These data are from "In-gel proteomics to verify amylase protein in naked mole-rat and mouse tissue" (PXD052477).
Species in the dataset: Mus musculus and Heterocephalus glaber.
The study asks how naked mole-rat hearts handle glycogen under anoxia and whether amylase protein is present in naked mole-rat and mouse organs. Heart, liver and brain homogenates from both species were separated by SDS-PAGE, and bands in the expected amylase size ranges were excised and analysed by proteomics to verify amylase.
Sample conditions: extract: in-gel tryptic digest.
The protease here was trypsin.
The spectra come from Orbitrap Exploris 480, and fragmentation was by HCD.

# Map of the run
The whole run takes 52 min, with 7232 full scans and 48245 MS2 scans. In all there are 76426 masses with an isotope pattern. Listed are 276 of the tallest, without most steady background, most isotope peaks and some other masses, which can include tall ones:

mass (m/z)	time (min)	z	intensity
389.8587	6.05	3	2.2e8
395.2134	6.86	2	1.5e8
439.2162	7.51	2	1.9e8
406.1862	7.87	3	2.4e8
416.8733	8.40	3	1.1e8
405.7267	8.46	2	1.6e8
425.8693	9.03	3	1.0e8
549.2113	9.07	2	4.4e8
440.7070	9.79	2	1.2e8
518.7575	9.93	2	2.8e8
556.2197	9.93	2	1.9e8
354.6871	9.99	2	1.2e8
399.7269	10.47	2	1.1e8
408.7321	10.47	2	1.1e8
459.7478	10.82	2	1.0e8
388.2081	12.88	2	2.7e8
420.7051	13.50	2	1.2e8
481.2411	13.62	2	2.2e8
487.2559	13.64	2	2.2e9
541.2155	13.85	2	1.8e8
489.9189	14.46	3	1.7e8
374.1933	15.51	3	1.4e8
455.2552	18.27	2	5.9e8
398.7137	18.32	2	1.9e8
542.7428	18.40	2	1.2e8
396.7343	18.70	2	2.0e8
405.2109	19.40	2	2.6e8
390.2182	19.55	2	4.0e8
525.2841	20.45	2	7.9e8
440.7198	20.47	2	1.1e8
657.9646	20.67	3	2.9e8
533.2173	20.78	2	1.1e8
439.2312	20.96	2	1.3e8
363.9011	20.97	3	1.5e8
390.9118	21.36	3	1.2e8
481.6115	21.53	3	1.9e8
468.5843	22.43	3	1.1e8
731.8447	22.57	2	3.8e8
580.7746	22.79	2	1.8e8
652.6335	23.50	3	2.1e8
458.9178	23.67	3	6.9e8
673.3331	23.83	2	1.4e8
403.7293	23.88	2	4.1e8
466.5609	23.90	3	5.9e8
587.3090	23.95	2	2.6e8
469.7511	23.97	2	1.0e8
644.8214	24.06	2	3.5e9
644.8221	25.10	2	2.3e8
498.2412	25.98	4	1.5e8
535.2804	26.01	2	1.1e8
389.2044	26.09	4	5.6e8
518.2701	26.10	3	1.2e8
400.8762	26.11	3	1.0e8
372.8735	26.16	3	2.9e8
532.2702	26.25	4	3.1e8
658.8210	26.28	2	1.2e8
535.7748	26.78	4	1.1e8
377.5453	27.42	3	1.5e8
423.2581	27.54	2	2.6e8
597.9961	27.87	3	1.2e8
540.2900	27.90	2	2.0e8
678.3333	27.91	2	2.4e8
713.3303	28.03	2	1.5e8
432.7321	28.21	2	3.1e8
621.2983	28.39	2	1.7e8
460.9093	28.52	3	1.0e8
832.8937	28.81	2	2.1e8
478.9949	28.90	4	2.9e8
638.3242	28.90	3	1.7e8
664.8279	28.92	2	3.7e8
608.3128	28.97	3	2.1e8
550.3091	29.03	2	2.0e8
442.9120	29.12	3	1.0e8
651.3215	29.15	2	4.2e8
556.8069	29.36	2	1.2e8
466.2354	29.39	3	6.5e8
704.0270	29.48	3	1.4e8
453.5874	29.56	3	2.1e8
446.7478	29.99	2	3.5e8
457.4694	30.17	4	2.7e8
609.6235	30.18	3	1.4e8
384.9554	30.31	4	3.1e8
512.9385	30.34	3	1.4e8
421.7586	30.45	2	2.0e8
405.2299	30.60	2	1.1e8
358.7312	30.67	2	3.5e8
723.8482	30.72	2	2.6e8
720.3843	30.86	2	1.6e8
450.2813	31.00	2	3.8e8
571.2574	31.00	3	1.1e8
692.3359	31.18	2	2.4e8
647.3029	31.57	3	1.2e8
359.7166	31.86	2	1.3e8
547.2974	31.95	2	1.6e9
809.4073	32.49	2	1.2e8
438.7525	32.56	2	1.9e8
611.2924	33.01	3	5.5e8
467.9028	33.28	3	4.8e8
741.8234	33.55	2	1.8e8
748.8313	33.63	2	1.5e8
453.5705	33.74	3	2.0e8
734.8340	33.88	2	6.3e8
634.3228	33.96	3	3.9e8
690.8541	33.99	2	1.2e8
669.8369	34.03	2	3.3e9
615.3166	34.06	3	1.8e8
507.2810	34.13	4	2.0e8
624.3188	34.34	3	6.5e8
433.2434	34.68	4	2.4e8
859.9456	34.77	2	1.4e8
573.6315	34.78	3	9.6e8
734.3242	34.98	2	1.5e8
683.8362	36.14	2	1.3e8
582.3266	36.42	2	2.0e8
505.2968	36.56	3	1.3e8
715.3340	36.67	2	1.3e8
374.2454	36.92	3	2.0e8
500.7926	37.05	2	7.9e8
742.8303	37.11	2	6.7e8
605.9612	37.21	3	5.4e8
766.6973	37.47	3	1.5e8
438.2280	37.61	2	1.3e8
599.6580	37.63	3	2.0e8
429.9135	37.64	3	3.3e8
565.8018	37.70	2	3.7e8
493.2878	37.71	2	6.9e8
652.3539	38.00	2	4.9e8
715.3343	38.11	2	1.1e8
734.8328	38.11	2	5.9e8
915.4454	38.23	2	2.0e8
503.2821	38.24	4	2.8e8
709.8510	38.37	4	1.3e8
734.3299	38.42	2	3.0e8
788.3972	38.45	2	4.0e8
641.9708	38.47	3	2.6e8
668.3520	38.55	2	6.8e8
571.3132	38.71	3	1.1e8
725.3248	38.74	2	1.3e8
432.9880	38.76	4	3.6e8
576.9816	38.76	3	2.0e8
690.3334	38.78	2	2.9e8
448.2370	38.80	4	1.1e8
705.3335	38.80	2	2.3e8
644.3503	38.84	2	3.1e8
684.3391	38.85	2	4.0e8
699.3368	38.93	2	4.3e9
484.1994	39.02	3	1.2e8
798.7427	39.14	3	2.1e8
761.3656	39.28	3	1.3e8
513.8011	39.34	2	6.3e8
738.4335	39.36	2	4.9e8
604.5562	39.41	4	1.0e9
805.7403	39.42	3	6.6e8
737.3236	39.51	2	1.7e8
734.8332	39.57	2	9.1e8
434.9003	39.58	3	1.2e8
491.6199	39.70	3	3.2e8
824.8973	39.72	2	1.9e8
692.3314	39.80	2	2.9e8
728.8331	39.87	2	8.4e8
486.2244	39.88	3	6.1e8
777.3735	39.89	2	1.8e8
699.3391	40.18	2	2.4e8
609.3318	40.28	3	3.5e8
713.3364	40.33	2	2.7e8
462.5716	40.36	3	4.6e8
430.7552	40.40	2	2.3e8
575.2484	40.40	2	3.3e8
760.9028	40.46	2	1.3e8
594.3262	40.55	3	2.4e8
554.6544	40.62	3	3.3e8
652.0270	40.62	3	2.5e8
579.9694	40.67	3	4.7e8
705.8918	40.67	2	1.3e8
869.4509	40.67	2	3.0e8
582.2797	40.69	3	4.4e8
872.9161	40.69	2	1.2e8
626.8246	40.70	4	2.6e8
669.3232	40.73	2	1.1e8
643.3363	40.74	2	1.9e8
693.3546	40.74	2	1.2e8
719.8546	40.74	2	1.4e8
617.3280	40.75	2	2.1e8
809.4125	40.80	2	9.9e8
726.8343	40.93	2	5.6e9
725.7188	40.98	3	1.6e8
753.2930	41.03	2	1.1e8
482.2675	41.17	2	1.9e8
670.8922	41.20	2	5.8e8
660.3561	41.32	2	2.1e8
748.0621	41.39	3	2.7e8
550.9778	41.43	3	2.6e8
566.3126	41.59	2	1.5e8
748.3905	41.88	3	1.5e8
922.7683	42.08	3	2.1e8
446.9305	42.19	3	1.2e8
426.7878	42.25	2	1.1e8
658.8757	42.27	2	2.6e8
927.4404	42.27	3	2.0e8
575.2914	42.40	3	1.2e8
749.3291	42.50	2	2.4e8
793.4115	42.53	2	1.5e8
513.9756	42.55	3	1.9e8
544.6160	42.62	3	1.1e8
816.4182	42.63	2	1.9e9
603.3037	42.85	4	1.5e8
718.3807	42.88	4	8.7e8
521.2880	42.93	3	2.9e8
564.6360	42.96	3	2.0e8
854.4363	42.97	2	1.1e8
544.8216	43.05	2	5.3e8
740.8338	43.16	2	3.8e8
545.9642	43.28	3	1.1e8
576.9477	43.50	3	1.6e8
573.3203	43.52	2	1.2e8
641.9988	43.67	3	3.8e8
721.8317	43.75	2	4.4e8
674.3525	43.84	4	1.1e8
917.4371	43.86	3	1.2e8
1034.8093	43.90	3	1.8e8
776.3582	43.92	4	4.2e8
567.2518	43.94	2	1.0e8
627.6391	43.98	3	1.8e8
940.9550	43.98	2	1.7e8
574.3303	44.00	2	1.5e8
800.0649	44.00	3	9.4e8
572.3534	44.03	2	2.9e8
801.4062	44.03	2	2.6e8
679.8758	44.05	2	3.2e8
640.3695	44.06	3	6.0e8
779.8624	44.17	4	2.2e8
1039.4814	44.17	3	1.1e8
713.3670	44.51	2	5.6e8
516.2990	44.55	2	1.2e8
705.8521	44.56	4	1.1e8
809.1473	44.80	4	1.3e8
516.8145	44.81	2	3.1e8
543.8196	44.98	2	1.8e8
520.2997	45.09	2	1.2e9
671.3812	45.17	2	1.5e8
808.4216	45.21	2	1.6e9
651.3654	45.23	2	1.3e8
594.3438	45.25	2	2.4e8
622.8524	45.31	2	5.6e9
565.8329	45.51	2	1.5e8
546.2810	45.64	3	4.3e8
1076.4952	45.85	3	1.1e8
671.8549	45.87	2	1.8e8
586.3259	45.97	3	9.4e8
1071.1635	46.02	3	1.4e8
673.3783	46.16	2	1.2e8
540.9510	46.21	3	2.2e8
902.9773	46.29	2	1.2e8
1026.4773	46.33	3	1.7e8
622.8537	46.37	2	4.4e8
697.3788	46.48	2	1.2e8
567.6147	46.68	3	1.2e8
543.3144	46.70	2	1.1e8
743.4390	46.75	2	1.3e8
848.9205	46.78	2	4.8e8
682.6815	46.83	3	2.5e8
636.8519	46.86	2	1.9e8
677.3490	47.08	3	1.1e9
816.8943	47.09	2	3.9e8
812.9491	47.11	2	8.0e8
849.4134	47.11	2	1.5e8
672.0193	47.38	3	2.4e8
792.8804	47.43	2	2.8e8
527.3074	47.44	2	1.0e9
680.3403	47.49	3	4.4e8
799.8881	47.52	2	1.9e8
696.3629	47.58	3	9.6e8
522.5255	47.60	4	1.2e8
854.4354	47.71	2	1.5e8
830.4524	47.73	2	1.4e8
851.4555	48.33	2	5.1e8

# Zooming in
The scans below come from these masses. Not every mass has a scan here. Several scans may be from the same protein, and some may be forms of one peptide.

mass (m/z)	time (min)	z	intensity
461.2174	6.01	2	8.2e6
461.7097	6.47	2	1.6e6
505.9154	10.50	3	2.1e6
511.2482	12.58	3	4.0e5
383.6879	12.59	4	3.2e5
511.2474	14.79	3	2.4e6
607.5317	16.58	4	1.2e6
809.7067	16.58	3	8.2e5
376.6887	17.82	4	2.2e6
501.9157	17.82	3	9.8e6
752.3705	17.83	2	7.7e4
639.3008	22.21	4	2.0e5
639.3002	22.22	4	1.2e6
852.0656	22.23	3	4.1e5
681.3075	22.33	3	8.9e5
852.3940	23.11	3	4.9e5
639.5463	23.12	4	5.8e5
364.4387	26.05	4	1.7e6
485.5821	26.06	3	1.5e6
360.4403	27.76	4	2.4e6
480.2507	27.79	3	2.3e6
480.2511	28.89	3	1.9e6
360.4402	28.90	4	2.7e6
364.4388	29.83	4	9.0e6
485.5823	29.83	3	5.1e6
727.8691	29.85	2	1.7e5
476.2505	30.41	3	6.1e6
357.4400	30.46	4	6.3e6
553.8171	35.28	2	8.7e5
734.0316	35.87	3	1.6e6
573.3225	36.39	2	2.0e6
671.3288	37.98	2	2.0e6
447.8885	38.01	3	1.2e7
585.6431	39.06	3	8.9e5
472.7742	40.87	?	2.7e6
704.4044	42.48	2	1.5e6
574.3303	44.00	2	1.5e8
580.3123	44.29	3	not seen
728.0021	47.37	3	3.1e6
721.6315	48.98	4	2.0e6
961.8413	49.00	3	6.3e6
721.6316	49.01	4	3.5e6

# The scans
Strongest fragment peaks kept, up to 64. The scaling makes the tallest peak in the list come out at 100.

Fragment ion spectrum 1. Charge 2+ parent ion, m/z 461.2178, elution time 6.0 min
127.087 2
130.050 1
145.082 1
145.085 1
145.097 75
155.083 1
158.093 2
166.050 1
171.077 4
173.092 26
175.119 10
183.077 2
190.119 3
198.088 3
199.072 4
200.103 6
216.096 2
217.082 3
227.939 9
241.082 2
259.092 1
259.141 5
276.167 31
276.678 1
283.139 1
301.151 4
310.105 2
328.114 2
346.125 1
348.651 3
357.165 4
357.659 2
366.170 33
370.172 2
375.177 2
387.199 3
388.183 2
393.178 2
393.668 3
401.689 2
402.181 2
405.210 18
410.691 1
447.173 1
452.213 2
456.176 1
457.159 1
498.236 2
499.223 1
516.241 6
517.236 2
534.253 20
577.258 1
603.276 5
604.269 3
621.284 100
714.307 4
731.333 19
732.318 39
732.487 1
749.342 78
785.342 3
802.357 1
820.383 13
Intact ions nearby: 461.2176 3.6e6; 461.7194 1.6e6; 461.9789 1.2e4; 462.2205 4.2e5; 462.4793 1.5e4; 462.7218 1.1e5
Matched peaks: 175.119 is y1 | 276.167 is y2 | 405.210 is y3 | 534.253 is y4 | 621.284 is y5 | 749.342 is y6 | 375.177 is y6 2+ | 820.383 is y7 | 410.691 is y7 2+ | 173.092 is b2 | 301.151 is b3 | 388.183 is b4 | 158.093 is y1-NH3 | 259.141 is y2-NH3 | 387.199 is y3-H2O | 516.241 is y4-H2O | 603.276 is y5-H2O | 731.333 is y6-H2O | 732.318 is y6-NH3 | 366.170 is y6-H2O 2+ | 401.689 is y7-H2O 2+ | 402.181 is y7-NH3 2+ | 155.083 is b2-H2O | 283.139 is b3-H2O | 370.172 is b4-H2O | 145.097 is a2 | 452.213 is precursor-H2O 2+ | 198.088 is QS-H2O internal | 199.072 is SE-H2O internal | 200.103 is AQ internal | 216.096 is QS internal | 217.082 is SE internal | 241.082 is EE-H2O internal | 259.092 is EE internal | 328.114 is SEE-H2O internal | 346.125 is SEE internal | 447.173 is SEET internal
Proposed peptide: TAQSEETR
Reliability: near certain
Alternative assignments: nothing close

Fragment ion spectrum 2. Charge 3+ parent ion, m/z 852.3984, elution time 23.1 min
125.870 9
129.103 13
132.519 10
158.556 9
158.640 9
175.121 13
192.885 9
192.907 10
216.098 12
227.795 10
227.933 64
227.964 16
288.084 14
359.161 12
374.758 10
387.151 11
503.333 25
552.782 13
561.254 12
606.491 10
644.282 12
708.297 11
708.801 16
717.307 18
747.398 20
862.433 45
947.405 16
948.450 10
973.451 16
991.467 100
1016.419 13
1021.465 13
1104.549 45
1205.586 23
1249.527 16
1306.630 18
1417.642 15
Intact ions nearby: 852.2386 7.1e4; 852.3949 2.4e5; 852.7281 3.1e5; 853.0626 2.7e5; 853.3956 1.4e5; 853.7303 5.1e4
Matched peaks: 175.121 is y1 | 503.333 is y4 | 747.398 is y6 | 862.433 is y7 | 991.467 is y8 | 1104.549 is y9 | 552.782 is y9 2+ | 1205.586 is y10 | 1306.630 is y11 | 288.084 is b3 | 387.151 is b4 | 644.282 is b6 | 947.405 is b9 | 1249.527 is b12 | 973.451 is y8-H2O | 1016.419 is b10-H2O | 717.307 is b14-H2O 2+ | 216.098 is TN internal
Proposed peptide: N[Deamidated]DGVKESSESTNTTIEDEDTKVR
Reliability: very likely
Alternative assignments: nothing close

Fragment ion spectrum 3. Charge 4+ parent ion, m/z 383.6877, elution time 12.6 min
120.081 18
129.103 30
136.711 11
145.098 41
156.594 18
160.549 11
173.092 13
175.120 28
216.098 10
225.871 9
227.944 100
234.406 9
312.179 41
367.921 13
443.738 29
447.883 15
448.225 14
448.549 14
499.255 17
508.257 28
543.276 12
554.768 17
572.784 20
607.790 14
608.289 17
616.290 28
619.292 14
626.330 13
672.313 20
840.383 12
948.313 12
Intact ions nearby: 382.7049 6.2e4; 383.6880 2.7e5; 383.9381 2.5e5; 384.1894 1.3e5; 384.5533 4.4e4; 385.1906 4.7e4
Matched peaks: 175.120 is y1 | 312.179 is y2 | 156.594 is y2 2+ | 443.738 is y6 2+ | 508.257 is y7 2+ | 572.784 is y8 2+ | 616.290 is y9 2+ | 173.092 is b2 | 499.255 is y7-H2O 2+ | 607.790 is y9-NH3 2+ | 145.098 is a2 | 216.098 is QS internal | 608.289 is y9-NH3 2+ 13C
Proposed peptide: TAQSEETRVW[Dioxidation]HR
Reliability: very likely
Alternative assignments: nothing close

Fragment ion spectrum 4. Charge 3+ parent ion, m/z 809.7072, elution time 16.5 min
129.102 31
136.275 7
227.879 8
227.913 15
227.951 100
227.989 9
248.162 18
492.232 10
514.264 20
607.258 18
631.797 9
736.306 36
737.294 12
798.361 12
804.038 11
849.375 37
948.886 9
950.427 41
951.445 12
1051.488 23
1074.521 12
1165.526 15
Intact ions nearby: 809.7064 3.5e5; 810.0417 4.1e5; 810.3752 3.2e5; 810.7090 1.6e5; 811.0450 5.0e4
Matched peaks: 248.162 is y2 | 492.232 is y4 | 607.258 is y5 | 736.306 is y6 | 849.375 is y7 | 950.427 is y8 | 1051.488 is y9 | 1165.526 is y10 | 514.264 is b5 | 1074.521 is b10 | 631.797 is b12 2+ | 129.102 is y1-H2O | 804.038 is precursor-NH3 3+
Proposed peptide: KNDGVKESSESTNTTIEDEDTK
Reliability: very likely
Alternative assignments: nothing close

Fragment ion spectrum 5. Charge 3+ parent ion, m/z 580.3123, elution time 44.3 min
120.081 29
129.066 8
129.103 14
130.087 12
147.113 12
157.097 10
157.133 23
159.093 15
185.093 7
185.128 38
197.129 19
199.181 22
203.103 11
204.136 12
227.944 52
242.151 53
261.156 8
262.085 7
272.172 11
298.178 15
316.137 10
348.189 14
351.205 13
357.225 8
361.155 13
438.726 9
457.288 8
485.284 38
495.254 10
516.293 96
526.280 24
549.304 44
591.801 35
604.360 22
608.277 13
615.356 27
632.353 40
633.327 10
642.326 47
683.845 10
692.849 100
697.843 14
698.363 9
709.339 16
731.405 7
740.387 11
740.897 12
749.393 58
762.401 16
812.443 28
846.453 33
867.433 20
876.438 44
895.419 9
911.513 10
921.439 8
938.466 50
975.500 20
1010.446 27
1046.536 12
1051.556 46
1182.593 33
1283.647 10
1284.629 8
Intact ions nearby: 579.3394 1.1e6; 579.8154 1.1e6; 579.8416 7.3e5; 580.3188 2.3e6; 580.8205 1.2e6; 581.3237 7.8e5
Matched peaks: 147.113 is y1 | 204.136 is y2 | 261.156 is y3 | 348.189 is y4 | 495.254 is y5 | 867.433 is y8 | 938.466 is y9 | 1051.556 is y10 | 526.280 is y10 2+ | 1182.593 is y11 | 591.801 is y11 2+ | 1283.647 is y12 | 642.326 is y12 2+ | 692.849 is y13 2+ | 749.393 is y14 2+ | 129.066 is b2 | 242.151 is b3 | 129.103 is y1-H2O | 130.087 is y1-NH3 | 921.439 is y9-NH3 | 633.327 is y12-H2O 2+ | 683.845 is y13-H2O 2+ | 740.387 is y14-H2O 2+ | 157.133 is AI-CO internal | 185.093 is TT-H2O internal | 185.128 is AI internal | 203.103 is TT internal | 120.081 is imm. F
Proposed peptide: GAILTTMLATRN[Deamidated]FSGGK
Reliability: near certain
Alternative assignments: nothing close

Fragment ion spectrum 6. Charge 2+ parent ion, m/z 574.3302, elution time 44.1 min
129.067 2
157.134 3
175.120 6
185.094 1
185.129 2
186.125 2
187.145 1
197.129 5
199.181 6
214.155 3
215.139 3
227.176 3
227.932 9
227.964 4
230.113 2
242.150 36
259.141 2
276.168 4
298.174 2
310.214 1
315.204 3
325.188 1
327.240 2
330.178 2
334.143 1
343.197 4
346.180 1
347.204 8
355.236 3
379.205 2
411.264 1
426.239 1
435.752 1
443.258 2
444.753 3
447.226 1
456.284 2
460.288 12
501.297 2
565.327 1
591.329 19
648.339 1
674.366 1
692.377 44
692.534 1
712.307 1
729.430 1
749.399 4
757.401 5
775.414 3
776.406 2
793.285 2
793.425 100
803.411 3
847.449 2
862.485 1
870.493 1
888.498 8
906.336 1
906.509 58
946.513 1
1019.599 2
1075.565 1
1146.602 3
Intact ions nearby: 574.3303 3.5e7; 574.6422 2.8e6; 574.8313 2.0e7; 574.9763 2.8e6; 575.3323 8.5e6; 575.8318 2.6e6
Compared with scan 5, the neutral mass is about 591.27 Da lighter. Recurring here: scan 5's b2 and b3. Moved by the same mass: that scan's y8 to 276.168 (y2 here), y9 to 347.204 (y3 here), y10 to 460.288 (y4 here), y11 to 591.329 (y5 here), y12 to 692.377 (y6 here).
Matched peaks: 175.120 is y1 | 276.168 is y2 | 347.204 is y3 | 460.288 is y4 | 591.329 is y5 | 692.377 is y6 | 793.425 is y7 | 906.509 is y8 | 1019.599 is y9 | 129.067 is b2 | 242.150 is b3 | 355.236 is b4 | 456.284 is b5 | 259.141 is y2-NH3 | 330.178 is y3-NH3 | 443.258 is y4-NH3 | 674.366 is y6-H2O | 775.414 is y7-H2O | 776.406 is y7-NH3 | 888.498 is y8-H2O | 444.753 is y8-H2O 2+ | 501.297 is y9-H2O 2+ | 214.155 is a3 | 327.240 is a4 | 565.327 is precursor-H2O 2+ | 157.134 is AI-CO internal | 185.129 is AI internal | 187.145 is LT-CO internal | 197.129 is LT-H2O internal | 199.181 is IL-CO internal | 215.139 is LT internal | 227.176 is IL internal | 334.143 is TTM internal | 346.180 is TML internal | 447.226 is LTTM internal
Proposed peptide: GAILTTMLATR
Reliability: near certain
Alternative assignments: nothing close

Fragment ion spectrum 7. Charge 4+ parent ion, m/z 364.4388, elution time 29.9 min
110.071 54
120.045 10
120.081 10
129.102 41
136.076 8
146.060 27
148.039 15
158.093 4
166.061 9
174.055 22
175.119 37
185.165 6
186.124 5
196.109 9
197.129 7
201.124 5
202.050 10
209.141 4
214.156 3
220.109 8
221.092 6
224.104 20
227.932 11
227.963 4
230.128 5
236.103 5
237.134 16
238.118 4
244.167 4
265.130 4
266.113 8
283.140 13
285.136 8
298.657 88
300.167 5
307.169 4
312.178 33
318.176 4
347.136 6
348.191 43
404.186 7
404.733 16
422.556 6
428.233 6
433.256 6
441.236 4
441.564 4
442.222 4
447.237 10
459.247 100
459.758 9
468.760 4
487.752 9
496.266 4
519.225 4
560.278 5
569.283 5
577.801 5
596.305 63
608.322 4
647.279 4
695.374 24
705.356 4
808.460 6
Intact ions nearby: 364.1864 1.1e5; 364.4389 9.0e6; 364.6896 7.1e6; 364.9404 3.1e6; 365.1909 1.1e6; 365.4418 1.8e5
Matched peaks: 175.119 is y1 | 312.178 is y2 | 459.247 is y3 | 230.128 is y3 2+ | 596.305 is y4 | 298.657 is y4 2+ | 695.374 is y5 | 348.191 is y5 2+ | 808.460 is y6 | 404.733 is y6 2+ | 468.760 is y7 2+ | 577.801 is y8 2+ | 428.233 is y9 3+ | 447.237 is y10 3+ | 519.225 is b4 | 647.279 is b5 | 158.093 is y1-NH3 | 441.236 is y3-H2O | 442.222 is y3-NH3 | 569.283 is y8-NH3 2+ | 283.140 is b3-H2O | 186.124 is GK internal | 209.141 is VH-CO internal | 237.134 is VH internal | 285.136 is HF internal | 347.136 is W[Dioxidation]Q internal | 110.071 is imm. H | 120.081 is imm. F
Proposed peptide: DGKW[Dioxidation]QIVHFHR
Reliability: very likely
Alternative assignments: nothing close

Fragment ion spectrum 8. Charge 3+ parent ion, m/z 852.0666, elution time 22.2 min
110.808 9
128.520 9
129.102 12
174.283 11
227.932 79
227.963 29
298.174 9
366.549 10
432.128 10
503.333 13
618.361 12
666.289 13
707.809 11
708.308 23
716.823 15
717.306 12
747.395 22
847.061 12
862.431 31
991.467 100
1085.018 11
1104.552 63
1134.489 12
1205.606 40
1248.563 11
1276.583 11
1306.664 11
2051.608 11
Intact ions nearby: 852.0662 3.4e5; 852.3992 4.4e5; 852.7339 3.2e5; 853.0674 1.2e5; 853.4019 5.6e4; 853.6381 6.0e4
Compared with scan 2, this peptide measures about 1.00 Da lighter. The peaks in common include that scan's y4, y6, y7, y8, y9 and y10.
Matched peaks: 503.333 is y4 | 618.361 is y5 | 747.395 is y6 | 862.431 is y7 | 991.467 is y8 | 1104.552 is y9 | 1205.606 is y10 | 1306.664 is y11 | 1085.018 is y19 2+ | 1134.489 is b11 | 666.289 is b13-H2O 2+ | 716.823 is b14-H2O 2+ | 717.306 is b14-NH3 2+
Proposed peptide: NDGVKESSESTNTTIEDEDTKVR
Reliability: very likely
Alternative assignments: nothing close

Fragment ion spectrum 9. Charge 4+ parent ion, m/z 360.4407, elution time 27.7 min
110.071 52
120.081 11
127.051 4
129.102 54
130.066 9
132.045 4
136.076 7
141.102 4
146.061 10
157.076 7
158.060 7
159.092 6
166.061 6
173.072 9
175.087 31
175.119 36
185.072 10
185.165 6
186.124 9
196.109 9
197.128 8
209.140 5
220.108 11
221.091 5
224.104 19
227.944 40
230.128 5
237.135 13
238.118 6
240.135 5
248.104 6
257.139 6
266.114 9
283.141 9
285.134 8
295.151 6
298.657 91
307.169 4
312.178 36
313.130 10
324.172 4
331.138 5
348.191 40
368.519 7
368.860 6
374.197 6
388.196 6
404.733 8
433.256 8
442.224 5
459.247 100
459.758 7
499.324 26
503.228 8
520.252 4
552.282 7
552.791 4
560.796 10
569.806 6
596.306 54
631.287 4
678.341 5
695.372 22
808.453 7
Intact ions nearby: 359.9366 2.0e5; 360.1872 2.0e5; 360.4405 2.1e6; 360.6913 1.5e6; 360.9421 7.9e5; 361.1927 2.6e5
Compared with scan 7, the neutral mass is about 15.99 Da lighter. Shared peaks include scan 7's y3, y3 2+, y4, y4 2+, y5, y5 2+, y6 and y6 2+. Shifted by that mass, divided by the ion's charge: that scan's b4 to 503.228, b5 to 631.287, y8 2+ to 569.806.
Matched peaks: 175.119 is y1 | 312.178 is y2 | 459.247 is y3 | 230.128 is y3 2+ | 596.306 is y4 | 298.657 is y4 2+ | 695.372 is y5 | 348.191 is y5 2+ | 808.453 is y6 | 404.733 is y6 2+ | 569.806 is y8 2+ | 503.228 is b4 | 631.287 is b5 | 295.151 is y2-NH3 | 442.224 is y3-NH3 | 678.341 is y5-NH3 | 283.141 is b3-H2O | 186.124 is GK internal | 209.140 is VH-CO internal | 237.135 is VH internal | 257.139 is HF-CO internal | 285.134 is HF internal | 331.138 is W[Oxidation]Q internal | 388.196 is GKW[Oxidation] internal | 110.071 is imm. H | 120.081 is imm. F | 159.092 is imm. W
Proposed peptide: DGKW[Oxidation]QIVHFHR
Reliability: very likely
Alternative assignments: nothing close

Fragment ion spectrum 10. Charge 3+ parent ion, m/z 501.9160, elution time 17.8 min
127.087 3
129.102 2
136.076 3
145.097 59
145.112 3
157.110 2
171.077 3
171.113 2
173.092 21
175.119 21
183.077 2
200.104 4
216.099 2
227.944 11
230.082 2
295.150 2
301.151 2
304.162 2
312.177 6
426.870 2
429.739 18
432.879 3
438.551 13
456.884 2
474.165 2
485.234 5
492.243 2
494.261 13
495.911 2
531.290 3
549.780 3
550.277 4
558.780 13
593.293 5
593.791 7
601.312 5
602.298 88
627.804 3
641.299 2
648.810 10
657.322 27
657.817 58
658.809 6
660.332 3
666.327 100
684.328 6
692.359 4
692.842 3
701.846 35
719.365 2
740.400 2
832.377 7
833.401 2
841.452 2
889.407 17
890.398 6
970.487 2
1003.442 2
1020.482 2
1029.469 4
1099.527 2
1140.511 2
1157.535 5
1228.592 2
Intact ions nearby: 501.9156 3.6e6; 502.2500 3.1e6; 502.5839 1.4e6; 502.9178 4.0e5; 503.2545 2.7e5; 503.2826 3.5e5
Against scan 3, this peptide measures about 28.00 Da lighter. Shared peaks include scan 3's b2, y1 and y2. Shifted by that mass, divided by the ion's charge: that scan's y6 2+ to 429.739, y7 2+ to 494.261, y8 2+ to 558.780, y9 2+ to 602.298.
Matched peaks: 175.119 is y1 | 312.177 is y2 | 429.739 is y6 2+ | 494.261 is y7 2+ | 558.780 is y8 2+ | 602.298 is y9 2+ | 666.327 is y10 2+ | 701.846 is y11 2+ | 173.092 is b2 | 301.151 is b3 | 157.110 is y1-H2O | 295.150 is y2-NH3 | 740.400 is y5-NH3 | 841.452 is y6-NH3 | 970.487 is y7-NH3 | 1099.527 is y8-NH3 | 549.780 is y8-H2O 2+ | 593.293 is y9-H2O 2+ | 657.322 is y10-H2O 2+ | 657.817 is y10-NH3 2+ | 692.842 is y11-H2O 2+ | 145.097 is a2 | 495.911 is precursor-H2O 3+ | 200.104 is AQ internal | 216.099 is QS internal | 550.277 is y8-H2O 2+ 13C | 593.791 is y9-H2O 2+ 13C
Proposed peptide: TAQSEETRVW[Trp->Kynurenin]HR
Reliability: very likely
Alternative assignments: nothing close

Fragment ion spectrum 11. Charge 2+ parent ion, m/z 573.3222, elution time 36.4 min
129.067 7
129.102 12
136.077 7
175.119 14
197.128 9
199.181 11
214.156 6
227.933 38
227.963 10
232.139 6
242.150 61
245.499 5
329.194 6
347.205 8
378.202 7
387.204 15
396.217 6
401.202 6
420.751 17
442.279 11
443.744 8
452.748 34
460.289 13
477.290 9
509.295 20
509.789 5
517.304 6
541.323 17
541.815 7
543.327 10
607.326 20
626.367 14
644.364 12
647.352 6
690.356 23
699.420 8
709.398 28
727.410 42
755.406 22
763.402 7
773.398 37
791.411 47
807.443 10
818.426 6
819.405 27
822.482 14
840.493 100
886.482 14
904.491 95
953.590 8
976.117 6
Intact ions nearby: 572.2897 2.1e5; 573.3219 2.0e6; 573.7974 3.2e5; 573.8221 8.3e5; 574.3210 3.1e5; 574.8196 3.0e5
Relative to scan 6, this peptide measures about 2.02 Da lighter. Shared peaks include that scan's b2, b3, y1, y3 and y4. Shifted by that mass: that scan's y6 to 690.356, y7 to 791.411, y8 to 904.491.
Matched peaks: 175.119 is y1 | 347.205 is y3 | 460.289 is y4 | 607.326 is y5 | 690.356 is y6 | 791.411 is y7 | 904.491 is y8 | 452.748 is y8 2+ | 509.295 is y9 2+ | 129.067 is b2 | 242.150 is b3 | 329.194 is y3-H2O | 442.279 is y4-H2O | 543.327 is y5-CH4SO | 626.367 is y6-CH4SO | 727.410 is y7-CH4SO | 773.398 is y7-H2O | 387.204 is y7-H2O 2+ | 840.493 is y8-CH4SO | 886.482 is y8-H2O | 420.751 is y8-CH4SO 2+ | 443.744 is y8-H2O 2+ | 477.290 is y9-CH4SO 2+ | 214.156 is a3 | 541.323 is precursor-CH4SO 2+
Proposed peptide: GAILTT[Dehydrated]M[Oxidation]LATR
Reliability: very likely
Alternative assignments: nothing close

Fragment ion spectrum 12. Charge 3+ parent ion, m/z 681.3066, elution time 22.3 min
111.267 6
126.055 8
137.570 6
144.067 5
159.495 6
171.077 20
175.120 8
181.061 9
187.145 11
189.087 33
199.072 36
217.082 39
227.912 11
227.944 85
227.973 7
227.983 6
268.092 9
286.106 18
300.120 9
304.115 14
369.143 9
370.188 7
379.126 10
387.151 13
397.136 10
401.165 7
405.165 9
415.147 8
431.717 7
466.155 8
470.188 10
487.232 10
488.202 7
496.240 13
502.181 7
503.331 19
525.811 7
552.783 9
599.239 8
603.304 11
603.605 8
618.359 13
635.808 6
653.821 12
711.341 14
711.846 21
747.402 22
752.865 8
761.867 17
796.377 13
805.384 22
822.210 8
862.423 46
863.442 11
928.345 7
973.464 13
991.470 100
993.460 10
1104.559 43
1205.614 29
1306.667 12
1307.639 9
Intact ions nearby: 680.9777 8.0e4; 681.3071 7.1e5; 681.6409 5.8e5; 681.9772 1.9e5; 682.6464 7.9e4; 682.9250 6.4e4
Compared with scan 2, this peptide measures about 513.28 Da lighter. The peaks in common include that scan's y1, y4, y6, y7, y8, y9 and y9 2+.
Matched peaks: 175.120 is y1 | 503.331 is y4 | 618.359 is y5 | 747.402 is y6 | 862.423 is y7 | 431.717 is y7 2+ | 991.470 is y8 | 496.240 is y8 2+ | 1104.559 is y9 | 552.783 is y9 2+ | 1205.614 is y10 | 603.304 is y10 2+ | 1306.667 is y11 | 653.821 is y11 2+ | 711.341 is y12 2+ | 761.867 is y13 2+ | 805.384 is y14 2+ | 217.082 is b2 | 304.115 is b3 | 973.464 is y8-H2O | 487.232 is y8-H2O 2+ | 752.865 is y13-H2O 2+ | 796.377 is y14-H2O 2+ | 199.072 is b2-H2O | 286.106 is b3-H2O | 415.147 is b4-H2O | 502.181 is b5-H2O | 189.087 is a2 | 405.165 is SEST internal | 711.846 is y12 2+ 13C
Proposed peptide: ESSESTN[Deamidated]TTIEDEDTKVR
Reliability: very likely
Alternative assignments: nothing close

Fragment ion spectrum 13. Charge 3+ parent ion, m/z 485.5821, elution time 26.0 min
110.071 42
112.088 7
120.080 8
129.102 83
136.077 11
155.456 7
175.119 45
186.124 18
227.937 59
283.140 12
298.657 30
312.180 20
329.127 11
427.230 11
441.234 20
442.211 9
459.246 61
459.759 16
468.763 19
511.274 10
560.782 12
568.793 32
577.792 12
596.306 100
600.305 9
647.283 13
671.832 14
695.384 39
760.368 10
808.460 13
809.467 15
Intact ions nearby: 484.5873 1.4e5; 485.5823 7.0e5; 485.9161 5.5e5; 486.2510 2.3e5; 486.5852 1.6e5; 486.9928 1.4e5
The same neutral mass as scan 7, at another charge, but 4 min earlier. Shared peaks include scan 7's y2, y3, y4, y4 2+, y5, y6, y7 2+ and y8 2+.
Matched peaks: 175.119 is y1 | 312.180 is y2 | 459.246 is y3 | 596.306 is y4 | 298.657 is y4 2+ | 695.384 is y5 | 808.460 is y6 | 468.763 is y7 2+ | 577.792 is y8 2+ | 647.283 is b5 | 760.368 is b6 | 441.234 is y3-H2O | 283.140 is b3-H2O | 186.124 is GK internal | 110.071 is imm. H | 112.088 is imm. R-NH3 | 120.080 is imm. F
Proposed peptide: DGKW[Dioxidation]QIVHFHR
Reliability: very likely
Alternative assignments: nothing close

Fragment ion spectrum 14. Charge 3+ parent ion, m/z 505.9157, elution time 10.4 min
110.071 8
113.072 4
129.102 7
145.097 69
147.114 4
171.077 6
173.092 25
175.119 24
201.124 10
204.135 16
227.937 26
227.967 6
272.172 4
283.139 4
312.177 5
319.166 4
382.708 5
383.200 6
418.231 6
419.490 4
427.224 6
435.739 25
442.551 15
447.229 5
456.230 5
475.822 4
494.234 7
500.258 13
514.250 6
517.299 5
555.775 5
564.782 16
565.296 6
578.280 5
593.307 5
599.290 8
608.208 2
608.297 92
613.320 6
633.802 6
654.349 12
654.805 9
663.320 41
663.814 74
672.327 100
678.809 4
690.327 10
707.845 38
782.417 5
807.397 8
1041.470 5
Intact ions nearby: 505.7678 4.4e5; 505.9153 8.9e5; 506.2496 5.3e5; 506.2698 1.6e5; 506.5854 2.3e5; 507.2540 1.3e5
Relative to scan 10, the neutral mass is about 12.00 Da heavier. The peaks in common include scan 10's b2, y1 and y2. Shifted by that mass, divided by the ion's charge: scan 10's y6 2+ to 435.739, y7 2+ to 500.258, y8 2+ to 564.782, y9 2+ to 608.297, y10 2+ to 672.327.
Matched peaks: 175.119 is y1 | 312.177 is y2 | 514.250 is y3 | 613.320 is y4 | 435.739 is y6 2+ | 500.258 is y7 2+ | 564.782 is y8 2+ | 608.297 is y9 2+ | 672.327 is y10 2+ | 707.845 is y11 2+ | 173.092 is b2 | 427.224 is y6-NH3 2+ | 555.775 is y8-H2O 2+ | 599.290 is y9-H2O 2+ | 663.320 is y10-H2O 2+ | 663.814 is y10-NH3 2+ | 283.139 is b3-H2O | 145.097 is a2 | 110.071 is imm. H
Proposed peptide: TAQSEETRVW[Oxidation]HR
Reliability: likely
Alternative assignments: nothing close

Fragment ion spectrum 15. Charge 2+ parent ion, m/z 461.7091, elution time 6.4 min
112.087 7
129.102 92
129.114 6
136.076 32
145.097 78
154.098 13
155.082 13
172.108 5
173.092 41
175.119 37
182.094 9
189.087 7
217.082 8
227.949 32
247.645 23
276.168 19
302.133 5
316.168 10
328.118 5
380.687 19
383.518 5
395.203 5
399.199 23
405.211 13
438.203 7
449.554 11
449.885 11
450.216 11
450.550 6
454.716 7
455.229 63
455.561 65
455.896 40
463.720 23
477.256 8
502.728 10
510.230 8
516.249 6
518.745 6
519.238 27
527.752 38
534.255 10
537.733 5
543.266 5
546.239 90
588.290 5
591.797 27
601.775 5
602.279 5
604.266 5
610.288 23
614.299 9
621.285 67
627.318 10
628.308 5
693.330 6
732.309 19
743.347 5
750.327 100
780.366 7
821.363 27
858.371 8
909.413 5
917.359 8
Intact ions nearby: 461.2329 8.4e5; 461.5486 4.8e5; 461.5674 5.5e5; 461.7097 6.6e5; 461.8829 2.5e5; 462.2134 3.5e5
Against scan 1, the neutral mass is about 0.98 Da heavier. The peaks in common include that scan's b2, y1, y2, y3, y4 and y5. Shifted by that mass: scan 1's b3 to 302.133, y6 to 750.327, y7 to 821.363.
Matched peaks: 175.119 is y1 | 276.168 is y2 | 405.211 is y3 | 534.255 is y4 | 621.285 is y5 | 750.327 is y6 | 821.363 is y7 | 173.092 is b2 | 302.133 is b3 | 516.249 is y4-H2O | 604.266 is y5-NH3 | 732.309 is y6-H2O | 155.082 is b2-H2O | 145.097 is a2 | 112.087 is imm. R-NH3 | 129.114 is imm. R
Proposed peptide: TAQ[Deamidated]SEETR
Reliability: near certain
Alternative assignments: nothing close

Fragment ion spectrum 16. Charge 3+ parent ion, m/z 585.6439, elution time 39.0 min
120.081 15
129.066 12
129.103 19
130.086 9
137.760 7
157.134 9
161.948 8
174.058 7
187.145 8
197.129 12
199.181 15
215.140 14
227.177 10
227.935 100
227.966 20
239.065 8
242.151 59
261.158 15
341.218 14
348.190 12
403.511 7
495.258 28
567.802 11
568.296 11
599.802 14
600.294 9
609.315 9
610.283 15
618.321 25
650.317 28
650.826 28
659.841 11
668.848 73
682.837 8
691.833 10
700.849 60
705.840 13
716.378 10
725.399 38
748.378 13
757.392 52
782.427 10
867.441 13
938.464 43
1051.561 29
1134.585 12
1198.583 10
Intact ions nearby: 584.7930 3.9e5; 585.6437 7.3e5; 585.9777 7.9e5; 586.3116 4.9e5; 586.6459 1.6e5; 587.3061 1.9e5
Compared with scan 5, this peptide measures about 15.99 Da heavier. The peaks in common include scan 5's b2, b3, y3, y4, y5, y8, y9 and y10. Moved by the same mass, divided by the ion's charge: that scan's y11 to 1198.583, y11 2+ to 599.802, y12 2+ to 650.317, y13 2+ to 700.849, y14 2+ to 757.392.
Matched peaks: 261.158 is y3 | 348.190 is y4 | 495.258 is y5 | 610.283 is y6 | 867.441 is y8 | 938.464 is y9 | 1051.561 is y10 | 1198.583 is y11 | 599.802 is y11 2+ | 650.317 is y12 2+ | 700.849 is y13 2+ | 757.392 is y14 2+ | 129.066 is b2 | 242.151 is b3 | 129.103 is y1-H2O | 130.086 is y1-NH3 | 748.378 is y7-H2O | 567.802 is y11-CH4SO 2+ | 668.848 is y13-CH4SO 2+ | 187.145 is LT-CO internal | 197.129 is LT-H2O internal | 199.181 is IL-CO internal | 215.140 is LT internal | 227.177 is IL internal | 120.081 is imm. F
Proposed peptide: GAILTTM[Oxidation]LATRN[Deamidated]FSGGK
Reliability: near certain
Alternative assignments: nothing close

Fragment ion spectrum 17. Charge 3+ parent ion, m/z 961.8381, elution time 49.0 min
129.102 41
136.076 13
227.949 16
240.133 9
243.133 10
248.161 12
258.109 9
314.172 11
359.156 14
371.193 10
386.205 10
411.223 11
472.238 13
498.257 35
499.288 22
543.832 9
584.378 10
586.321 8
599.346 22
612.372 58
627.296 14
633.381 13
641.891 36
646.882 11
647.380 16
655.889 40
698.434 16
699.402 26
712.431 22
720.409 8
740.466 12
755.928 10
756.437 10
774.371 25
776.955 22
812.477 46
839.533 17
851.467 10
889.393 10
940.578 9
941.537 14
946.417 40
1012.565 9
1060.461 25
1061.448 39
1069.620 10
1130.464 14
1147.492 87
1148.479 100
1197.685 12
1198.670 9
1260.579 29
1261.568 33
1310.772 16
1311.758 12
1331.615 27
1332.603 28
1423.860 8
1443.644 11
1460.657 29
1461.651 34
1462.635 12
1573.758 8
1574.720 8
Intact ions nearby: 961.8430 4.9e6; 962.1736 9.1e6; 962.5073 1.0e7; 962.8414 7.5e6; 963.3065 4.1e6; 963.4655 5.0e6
Matched peaks: 248.161 is y2 | 411.223 is y3 | 498.257 is y4 | 627.296 is y5 | 774.371 is y6 | 889.393 is y7 | 946.417 is y8 | 1060.461 is y9 | 1147.492 is y10 | 1260.579 is y11 | 1331.615 is y12 | 1460.657 is y13 | 1573.758 is y14 | 386.205 is b3 | 499.288 is b4 | 612.372 is b5 | 740.466 is b6 | 839.533 is b7 | 940.578 is b8 | 1069.620 is b9 | 1197.685 is b10 | 599.346 is b10 2+ | 1310.772 is b11 | 655.889 is b11 2+ | 1423.860 is b12 | 712.431 is b12 2+ | 776.955 is b13 2+ | 812.477 is b14 2+ | 129.102 is y1-H2O | 1130.464 is y10-NH3 | 1443.644 is y13-NH3 | 240.133 is b2-NH3 | 646.882 is b11-H2O 2+ | 647.380 is b11-NH3 2+ | 584.378 is a5 | 243.133 is EI internal | 258.109 is QE internal | 314.172 is IEA internal | 359.156 is TEQ internal | 371.193 is QEI internal | 472.238 is TEQL internal | 136.076 is imm. Y | 1461.651 is y13 13C
Proposed peptide: KQEIIKVTEQLIEAISNGDFESYTK
Reliability: near certain
Alternative assignments: nothing close

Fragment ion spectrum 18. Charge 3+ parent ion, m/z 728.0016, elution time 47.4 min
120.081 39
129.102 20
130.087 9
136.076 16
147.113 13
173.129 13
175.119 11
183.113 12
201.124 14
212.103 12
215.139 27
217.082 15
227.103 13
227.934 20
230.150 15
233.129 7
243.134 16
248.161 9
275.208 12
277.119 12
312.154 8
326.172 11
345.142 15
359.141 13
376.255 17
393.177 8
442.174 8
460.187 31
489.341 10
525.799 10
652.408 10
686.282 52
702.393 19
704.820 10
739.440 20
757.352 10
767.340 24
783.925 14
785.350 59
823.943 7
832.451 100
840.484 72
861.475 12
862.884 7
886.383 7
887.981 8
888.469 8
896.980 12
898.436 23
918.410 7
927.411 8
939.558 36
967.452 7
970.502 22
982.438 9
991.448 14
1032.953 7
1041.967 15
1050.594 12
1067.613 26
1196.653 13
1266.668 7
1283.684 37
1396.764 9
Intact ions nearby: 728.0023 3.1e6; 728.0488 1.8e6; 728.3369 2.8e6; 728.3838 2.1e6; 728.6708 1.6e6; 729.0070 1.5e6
Matched peaks: 147.113 is y1 | 248.161 is y2 | 862.884 is y15 2+ | 991.448 is y17 2+ | 1041.967 is y18 2+ | 201.124 is b2 | 129.102 is y1-H2O | 130.087 is y1-NH3 | 230.150 is y2-H2O | 918.410 is y16-NH3 2+ | 982.438 is y17-H2O 2+ | 1032.953 is y18-H2O 2+ | 183.113 is b2-H2O | 312.154 is b3-H2O | 173.129 is a2 | 120.081 is imm. F | 136.076 is imm. Y
Proposed peptide: VTEQLIEAISNGDFESYTK with a calcium ion in place of two protons (+37.947 Da) (unlocalised)
Reliability: toss-up
Alternative assignments: nothing close

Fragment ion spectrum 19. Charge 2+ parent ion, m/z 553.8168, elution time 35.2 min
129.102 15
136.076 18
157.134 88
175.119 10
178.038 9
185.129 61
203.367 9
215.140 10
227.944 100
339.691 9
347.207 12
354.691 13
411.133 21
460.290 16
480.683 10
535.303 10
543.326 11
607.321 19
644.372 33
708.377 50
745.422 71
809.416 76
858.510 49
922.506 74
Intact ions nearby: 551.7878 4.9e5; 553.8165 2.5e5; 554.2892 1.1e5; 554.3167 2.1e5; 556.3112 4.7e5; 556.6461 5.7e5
Relative to scan 11, this peptide measures about 39.01 Da lighter. Shared peaks include scan 11's y1, y3, y4 and y5.
Matched peaks: 175.119 is y1 | 347.207 is y3 | 460.290 is y4 | 607.321 is y5 | 708.377 is y6 | 354.691 is y6 2+ | 809.416 is y7 | 922.506 is y8 | 185.129 is b2 | 543.326 is y5-CH4SO | 644.372 is y6-CH4SO | 745.422 is y7-CH4SO | 858.510 is y8-CH4SO | 157.134 is a2 | 215.140 is LT internal
Proposed peptide: AILTTM[Oxidation]LATR
Reliability: near certain
Alternative assignments: nothing close

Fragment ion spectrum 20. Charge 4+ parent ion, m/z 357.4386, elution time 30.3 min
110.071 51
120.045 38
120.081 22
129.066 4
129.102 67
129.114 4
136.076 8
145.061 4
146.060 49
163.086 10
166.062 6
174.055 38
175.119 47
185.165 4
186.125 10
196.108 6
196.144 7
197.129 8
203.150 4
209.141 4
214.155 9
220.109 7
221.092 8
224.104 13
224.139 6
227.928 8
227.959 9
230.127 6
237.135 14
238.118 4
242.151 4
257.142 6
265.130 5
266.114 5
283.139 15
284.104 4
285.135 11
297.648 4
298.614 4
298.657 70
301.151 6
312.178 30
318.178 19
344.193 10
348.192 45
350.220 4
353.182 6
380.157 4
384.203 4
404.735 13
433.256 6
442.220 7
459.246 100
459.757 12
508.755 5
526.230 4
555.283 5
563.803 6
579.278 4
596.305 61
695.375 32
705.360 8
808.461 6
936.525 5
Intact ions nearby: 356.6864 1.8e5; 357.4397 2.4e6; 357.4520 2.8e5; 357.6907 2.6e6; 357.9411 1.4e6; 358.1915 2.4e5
Compared with scan 9, this peptide measures about 12.01 Da lighter. Shared peaks include scan 9's y3, y3 2+, y4, y4 2+, y5, y5 2+, y6 and y6 2+. Moved by the same mass, divided by the ion's charge: that scan's y8 2+ to 563.803.
Matched peaks: 175.119 is y1 | 312.178 is y2 | 459.246 is y3 | 230.127 is y3 2+ | 596.305 is y4 | 298.657 is y4 2+ | 695.375 is y5 | 348.192 is y5 2+ | 808.461 is y6 | 404.735 is y6 2+ | 936.525 is y7 | 563.803 is y8 2+ | 301.151 is b3 | 442.220 is y3-NH3 | 579.278 is y4-NH3 | 555.283 is y8-NH3 2+ | 283.139 is b3-H2O | 145.061 is a2 | 353.182 is precursor-NH3 4+ | 186.125 is GK internal | 209.141 is VH-CO internal | 214.155 is QI-CO internal | 237.135 is VH internal | 242.151 is QI internal | 257.142 is HF-CO internal | 285.135 is HF internal | 350.220 is IVH internal | 384.203 is VHF internal | 110.071 is imm. H | 120.081 is imm. F | 129.114 is imm. R
Proposed peptide: DGKW[Trp->Kynurenin]QIVHFHR
Reliability: very likely
Alternative assignments: nothing close

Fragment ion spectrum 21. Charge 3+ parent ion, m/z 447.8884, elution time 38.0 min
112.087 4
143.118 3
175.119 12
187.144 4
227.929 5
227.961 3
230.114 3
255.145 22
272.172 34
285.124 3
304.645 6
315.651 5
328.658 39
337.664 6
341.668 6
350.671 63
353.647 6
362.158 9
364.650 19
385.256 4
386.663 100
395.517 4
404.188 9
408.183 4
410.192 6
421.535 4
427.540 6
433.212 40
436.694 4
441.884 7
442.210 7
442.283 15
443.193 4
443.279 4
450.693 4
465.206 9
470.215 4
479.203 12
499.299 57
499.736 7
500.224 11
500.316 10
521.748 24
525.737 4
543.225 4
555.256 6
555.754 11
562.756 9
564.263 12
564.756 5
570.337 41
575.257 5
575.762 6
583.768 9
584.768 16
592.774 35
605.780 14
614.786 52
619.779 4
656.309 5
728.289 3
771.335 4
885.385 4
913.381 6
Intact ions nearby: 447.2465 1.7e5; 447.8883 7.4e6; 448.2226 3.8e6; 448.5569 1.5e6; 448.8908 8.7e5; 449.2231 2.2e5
Matched peaks: 175.119 is y1 | 272.172 is y2 | 385.256 is y3 | 499.299 is y5 | 570.337 is y6 | 362.158 is y7 2+ | 564.263 is y10 2+ | 614.786 is y11 2+ | 255.145 is y2-NH3 | 353.647 is y7-NH3 2+ | 410.192 is y8-NH3 2+ | 555.256 is y10-H2O 2+ | 555.754 is y10-NH3 2+ | 605.780 is y11-H2O 2+ | 187.144 is a2 | 441.884 is precursor-H2O 3+ | 442.210 is precursor-NH3 3+ | 112.087 is imm. R-NH3
Proposed peptide: ITQYLDAGGIPR with a calcium ion in place of two protons (+37.947 Da) (unlocalised)
Reliability: very likely
Alternative assignments: nothing close

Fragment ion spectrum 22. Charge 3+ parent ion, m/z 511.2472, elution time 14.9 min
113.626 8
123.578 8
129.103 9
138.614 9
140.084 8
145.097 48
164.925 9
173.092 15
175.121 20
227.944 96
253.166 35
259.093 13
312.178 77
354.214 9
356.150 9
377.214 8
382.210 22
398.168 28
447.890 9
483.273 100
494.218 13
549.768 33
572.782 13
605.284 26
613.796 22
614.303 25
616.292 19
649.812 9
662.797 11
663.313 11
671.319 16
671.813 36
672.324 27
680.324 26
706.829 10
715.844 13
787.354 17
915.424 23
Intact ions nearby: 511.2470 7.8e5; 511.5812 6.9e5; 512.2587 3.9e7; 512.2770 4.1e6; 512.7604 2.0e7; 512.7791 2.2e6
Same neutral mass as scan 3, in a different charge state, but 2 min later. Shared peaks include that scan's b2, y1, y2, y8 2+ and y9 2+.
Matched peaks: 175.121 is y1 | 312.178 is y2 | 572.782 is y8 2+ | 616.292 is y9 2+ | 680.324 is y10 2+ | 715.844 is y11 2+ | 173.092 is b2 | 671.319 is y10-H2O 2+ | 671.813 is y10-NH3 2+ | 706.829 is y11-H2O 2+ | 145.097 is a2
Proposed peptide: TAQSEETRVW[Dioxidation]HR
Reliability: likely
Alternative assignments: nothing close

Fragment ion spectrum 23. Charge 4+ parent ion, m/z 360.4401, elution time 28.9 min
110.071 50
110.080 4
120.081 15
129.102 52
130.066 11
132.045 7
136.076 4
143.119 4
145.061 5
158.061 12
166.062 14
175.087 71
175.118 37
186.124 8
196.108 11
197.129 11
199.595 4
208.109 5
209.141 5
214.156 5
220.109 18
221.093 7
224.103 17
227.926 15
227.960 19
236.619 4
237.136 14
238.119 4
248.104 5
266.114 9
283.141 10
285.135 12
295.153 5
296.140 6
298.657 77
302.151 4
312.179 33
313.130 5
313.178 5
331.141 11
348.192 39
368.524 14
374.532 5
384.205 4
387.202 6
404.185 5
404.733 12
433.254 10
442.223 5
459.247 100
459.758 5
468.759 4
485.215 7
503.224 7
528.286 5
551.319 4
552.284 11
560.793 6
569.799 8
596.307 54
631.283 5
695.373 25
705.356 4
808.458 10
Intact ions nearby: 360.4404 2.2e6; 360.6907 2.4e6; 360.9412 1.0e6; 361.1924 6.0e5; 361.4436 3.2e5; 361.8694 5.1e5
The same precursor as scan 9. The peaks in common include that scan's y3, y4, y4 2+, y5, y5 2+, y6, y6 2+ and y8 2+.
Matched peaks: 175.118 is y1 | 312.179 is y2 | 459.247 is y3 | 596.307 is y4 | 298.657 is y4 2+ | 695.373 is y5 | 348.192 is y5 2+ | 808.458 is y6 | 404.733 is y6 2+ | 468.759 is y7 2+ | 569.799 is y8 2+ | 503.224 is b4 | 631.283 is b5 | 295.153 is y2-NH3 | 442.223 is y3-NH3 | 283.141 is b3-H2O | 485.215 is b4-H2O | 145.061 is a2 | 186.124 is GK internal | 209.141 is VH-CO internal | 237.136 is VH internal | 285.135 is HF internal | 331.141 is W[Oxidation]Q internal | 384.205 is VHF internal | 110.071 is imm. H | 120.081 is imm. F
Proposed peptide: DGKW[Oxidation]QIVHFHR
Reliability: very likely
Alternative assignments: nothing close

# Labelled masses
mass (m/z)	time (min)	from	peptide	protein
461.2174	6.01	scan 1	TAQSEETR	Camk2a
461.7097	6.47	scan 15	TAQ[Deamidated]SEETR	Camk2a
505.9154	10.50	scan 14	TAQSEETRVW[Oxidation]HR (uncertain)	Camk2a, if the peptide is right
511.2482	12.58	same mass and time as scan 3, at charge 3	TAQSEETRVW[Dioxidation]HR	Camk2a
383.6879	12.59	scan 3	TAQSEETRVW[Dioxidation]HR	Camk2a
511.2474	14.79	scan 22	TAQSEETRVW[Dioxidation]HR (uncertain)	Camk2a, if the peptide is right
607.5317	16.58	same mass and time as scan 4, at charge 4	KNDGVKESSESTNTTIEDEDTK	Camk2a
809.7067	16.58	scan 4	KNDGVKESSESTNTTIEDEDTK	Camk2a
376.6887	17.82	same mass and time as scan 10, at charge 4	TAQSEETRVW[Trp->Kynurenin]HR	Camk2a
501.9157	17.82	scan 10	TAQSEETRVW[Trp->Kynurenin]HR	Camk2a
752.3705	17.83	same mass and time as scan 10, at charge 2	TAQSEETRVW[Trp->Kynurenin]HR	Camk2a
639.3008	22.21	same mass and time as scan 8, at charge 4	NDGVKESSESTNTTIEDEDTKVR	Camk2a
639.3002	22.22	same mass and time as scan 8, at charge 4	NDGVKESSESTNTTIEDEDTKVR	Camk2a
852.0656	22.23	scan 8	NDGVKESSESTNTTIEDEDTKVR	Camk2a
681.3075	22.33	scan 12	ESSESTN[Deamidated]TTIEDEDTKVR	Camk2a
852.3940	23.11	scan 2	N[Deamidated]DGVKESSESTNTTIEDEDTKVR	Camk2a
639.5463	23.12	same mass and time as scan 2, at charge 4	N[Deamidated]DGVKESSESTNTTIEDEDTKVR	Camk2a
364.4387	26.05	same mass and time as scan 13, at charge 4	DGKW[Dioxidation]QIVHFHR	Camk2a
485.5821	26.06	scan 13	DGKW[Dioxidation]QIVHFHR	Camk2a
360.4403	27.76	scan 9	DGKW[Oxidation]QIVHFHR	Camk2a
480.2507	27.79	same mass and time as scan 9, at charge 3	DGKW[Oxidation]QIVHFHR	Camk2a
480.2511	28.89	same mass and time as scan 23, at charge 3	DGKW[Oxidation]QIVHFHR	Camk2a
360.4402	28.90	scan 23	DGKW[Oxidation]QIVHFHR	Camk2a
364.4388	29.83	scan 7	DGKW[Dioxidation]QIVHFHR	Camk2a
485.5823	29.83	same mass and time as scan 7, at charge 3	DGKW[Dioxidation]QIVHFHR	Camk2a
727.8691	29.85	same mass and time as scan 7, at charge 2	DGKW[Dioxidation]QIVHFHR	Camk2a
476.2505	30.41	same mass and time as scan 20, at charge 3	DGKW[Trp->Kynurenin]QIVHFHR	Camk2a
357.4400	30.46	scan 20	DGKW[Trp->Kynurenin]QIVHFHR	Camk2a
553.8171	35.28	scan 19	AILTTM[Oxidation]LATR	Camk2a (or a close relative)
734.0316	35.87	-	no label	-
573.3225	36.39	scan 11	GAILTT[Dehydrated]M[Oxidation]LATR	Camk2a (or a close relative)
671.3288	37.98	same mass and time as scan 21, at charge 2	ITQYLDAGGIPR plus a calcium ion in place of two protons (+37.947 Da), site not determined	Camk2a
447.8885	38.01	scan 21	ITQYLDAGGIPR, carrying a calcium ion in place of two protons (+37.947 Da) at an undetermined site	Camk2a
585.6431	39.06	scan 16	GAILTTM[Oxidation]LATRN[Deamidated]FSGGK	Camk2a
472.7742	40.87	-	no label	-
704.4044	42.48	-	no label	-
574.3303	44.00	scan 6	GAILTTMLATR	Camk2a (or a close relative)
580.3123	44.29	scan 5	GAILTTMLATRN[Deamidated]FSGGK	Camk2a
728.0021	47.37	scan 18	VTEQLIEAISNGDFESYTK + a calcium ion in place of two protons (+37.947 Da) (site open) (only a guess)	Camk2a, if the peptide is right
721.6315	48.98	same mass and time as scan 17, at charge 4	KQEIIKVTEQLIEAISNGDFESYTK	Camk2a
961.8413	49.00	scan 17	KQEIIKVTEQLIEAISNGDFESYTK	Camk2a
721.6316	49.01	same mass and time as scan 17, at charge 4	KQEIIKVTEQLIEAISNGDFESYTK	Camk2a

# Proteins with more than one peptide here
- Scans 1, 2, 3, 4, 5, 6, 7, 8, 9, 10, 11, 12, 13, 15, 16, 17, 19, 20, 21 and 23: 11 peptides of Calcium/calmodulin-dependent protein kinase type II subunit alpha (Camk2a, P11798, Mus musculus). These scans cover residues 301-317, 323-371, 434-457 and 459-469 of its 478 residues. 2 of the peptides could also come from a close relative. Scans 14, 18 and 22 may belong here too.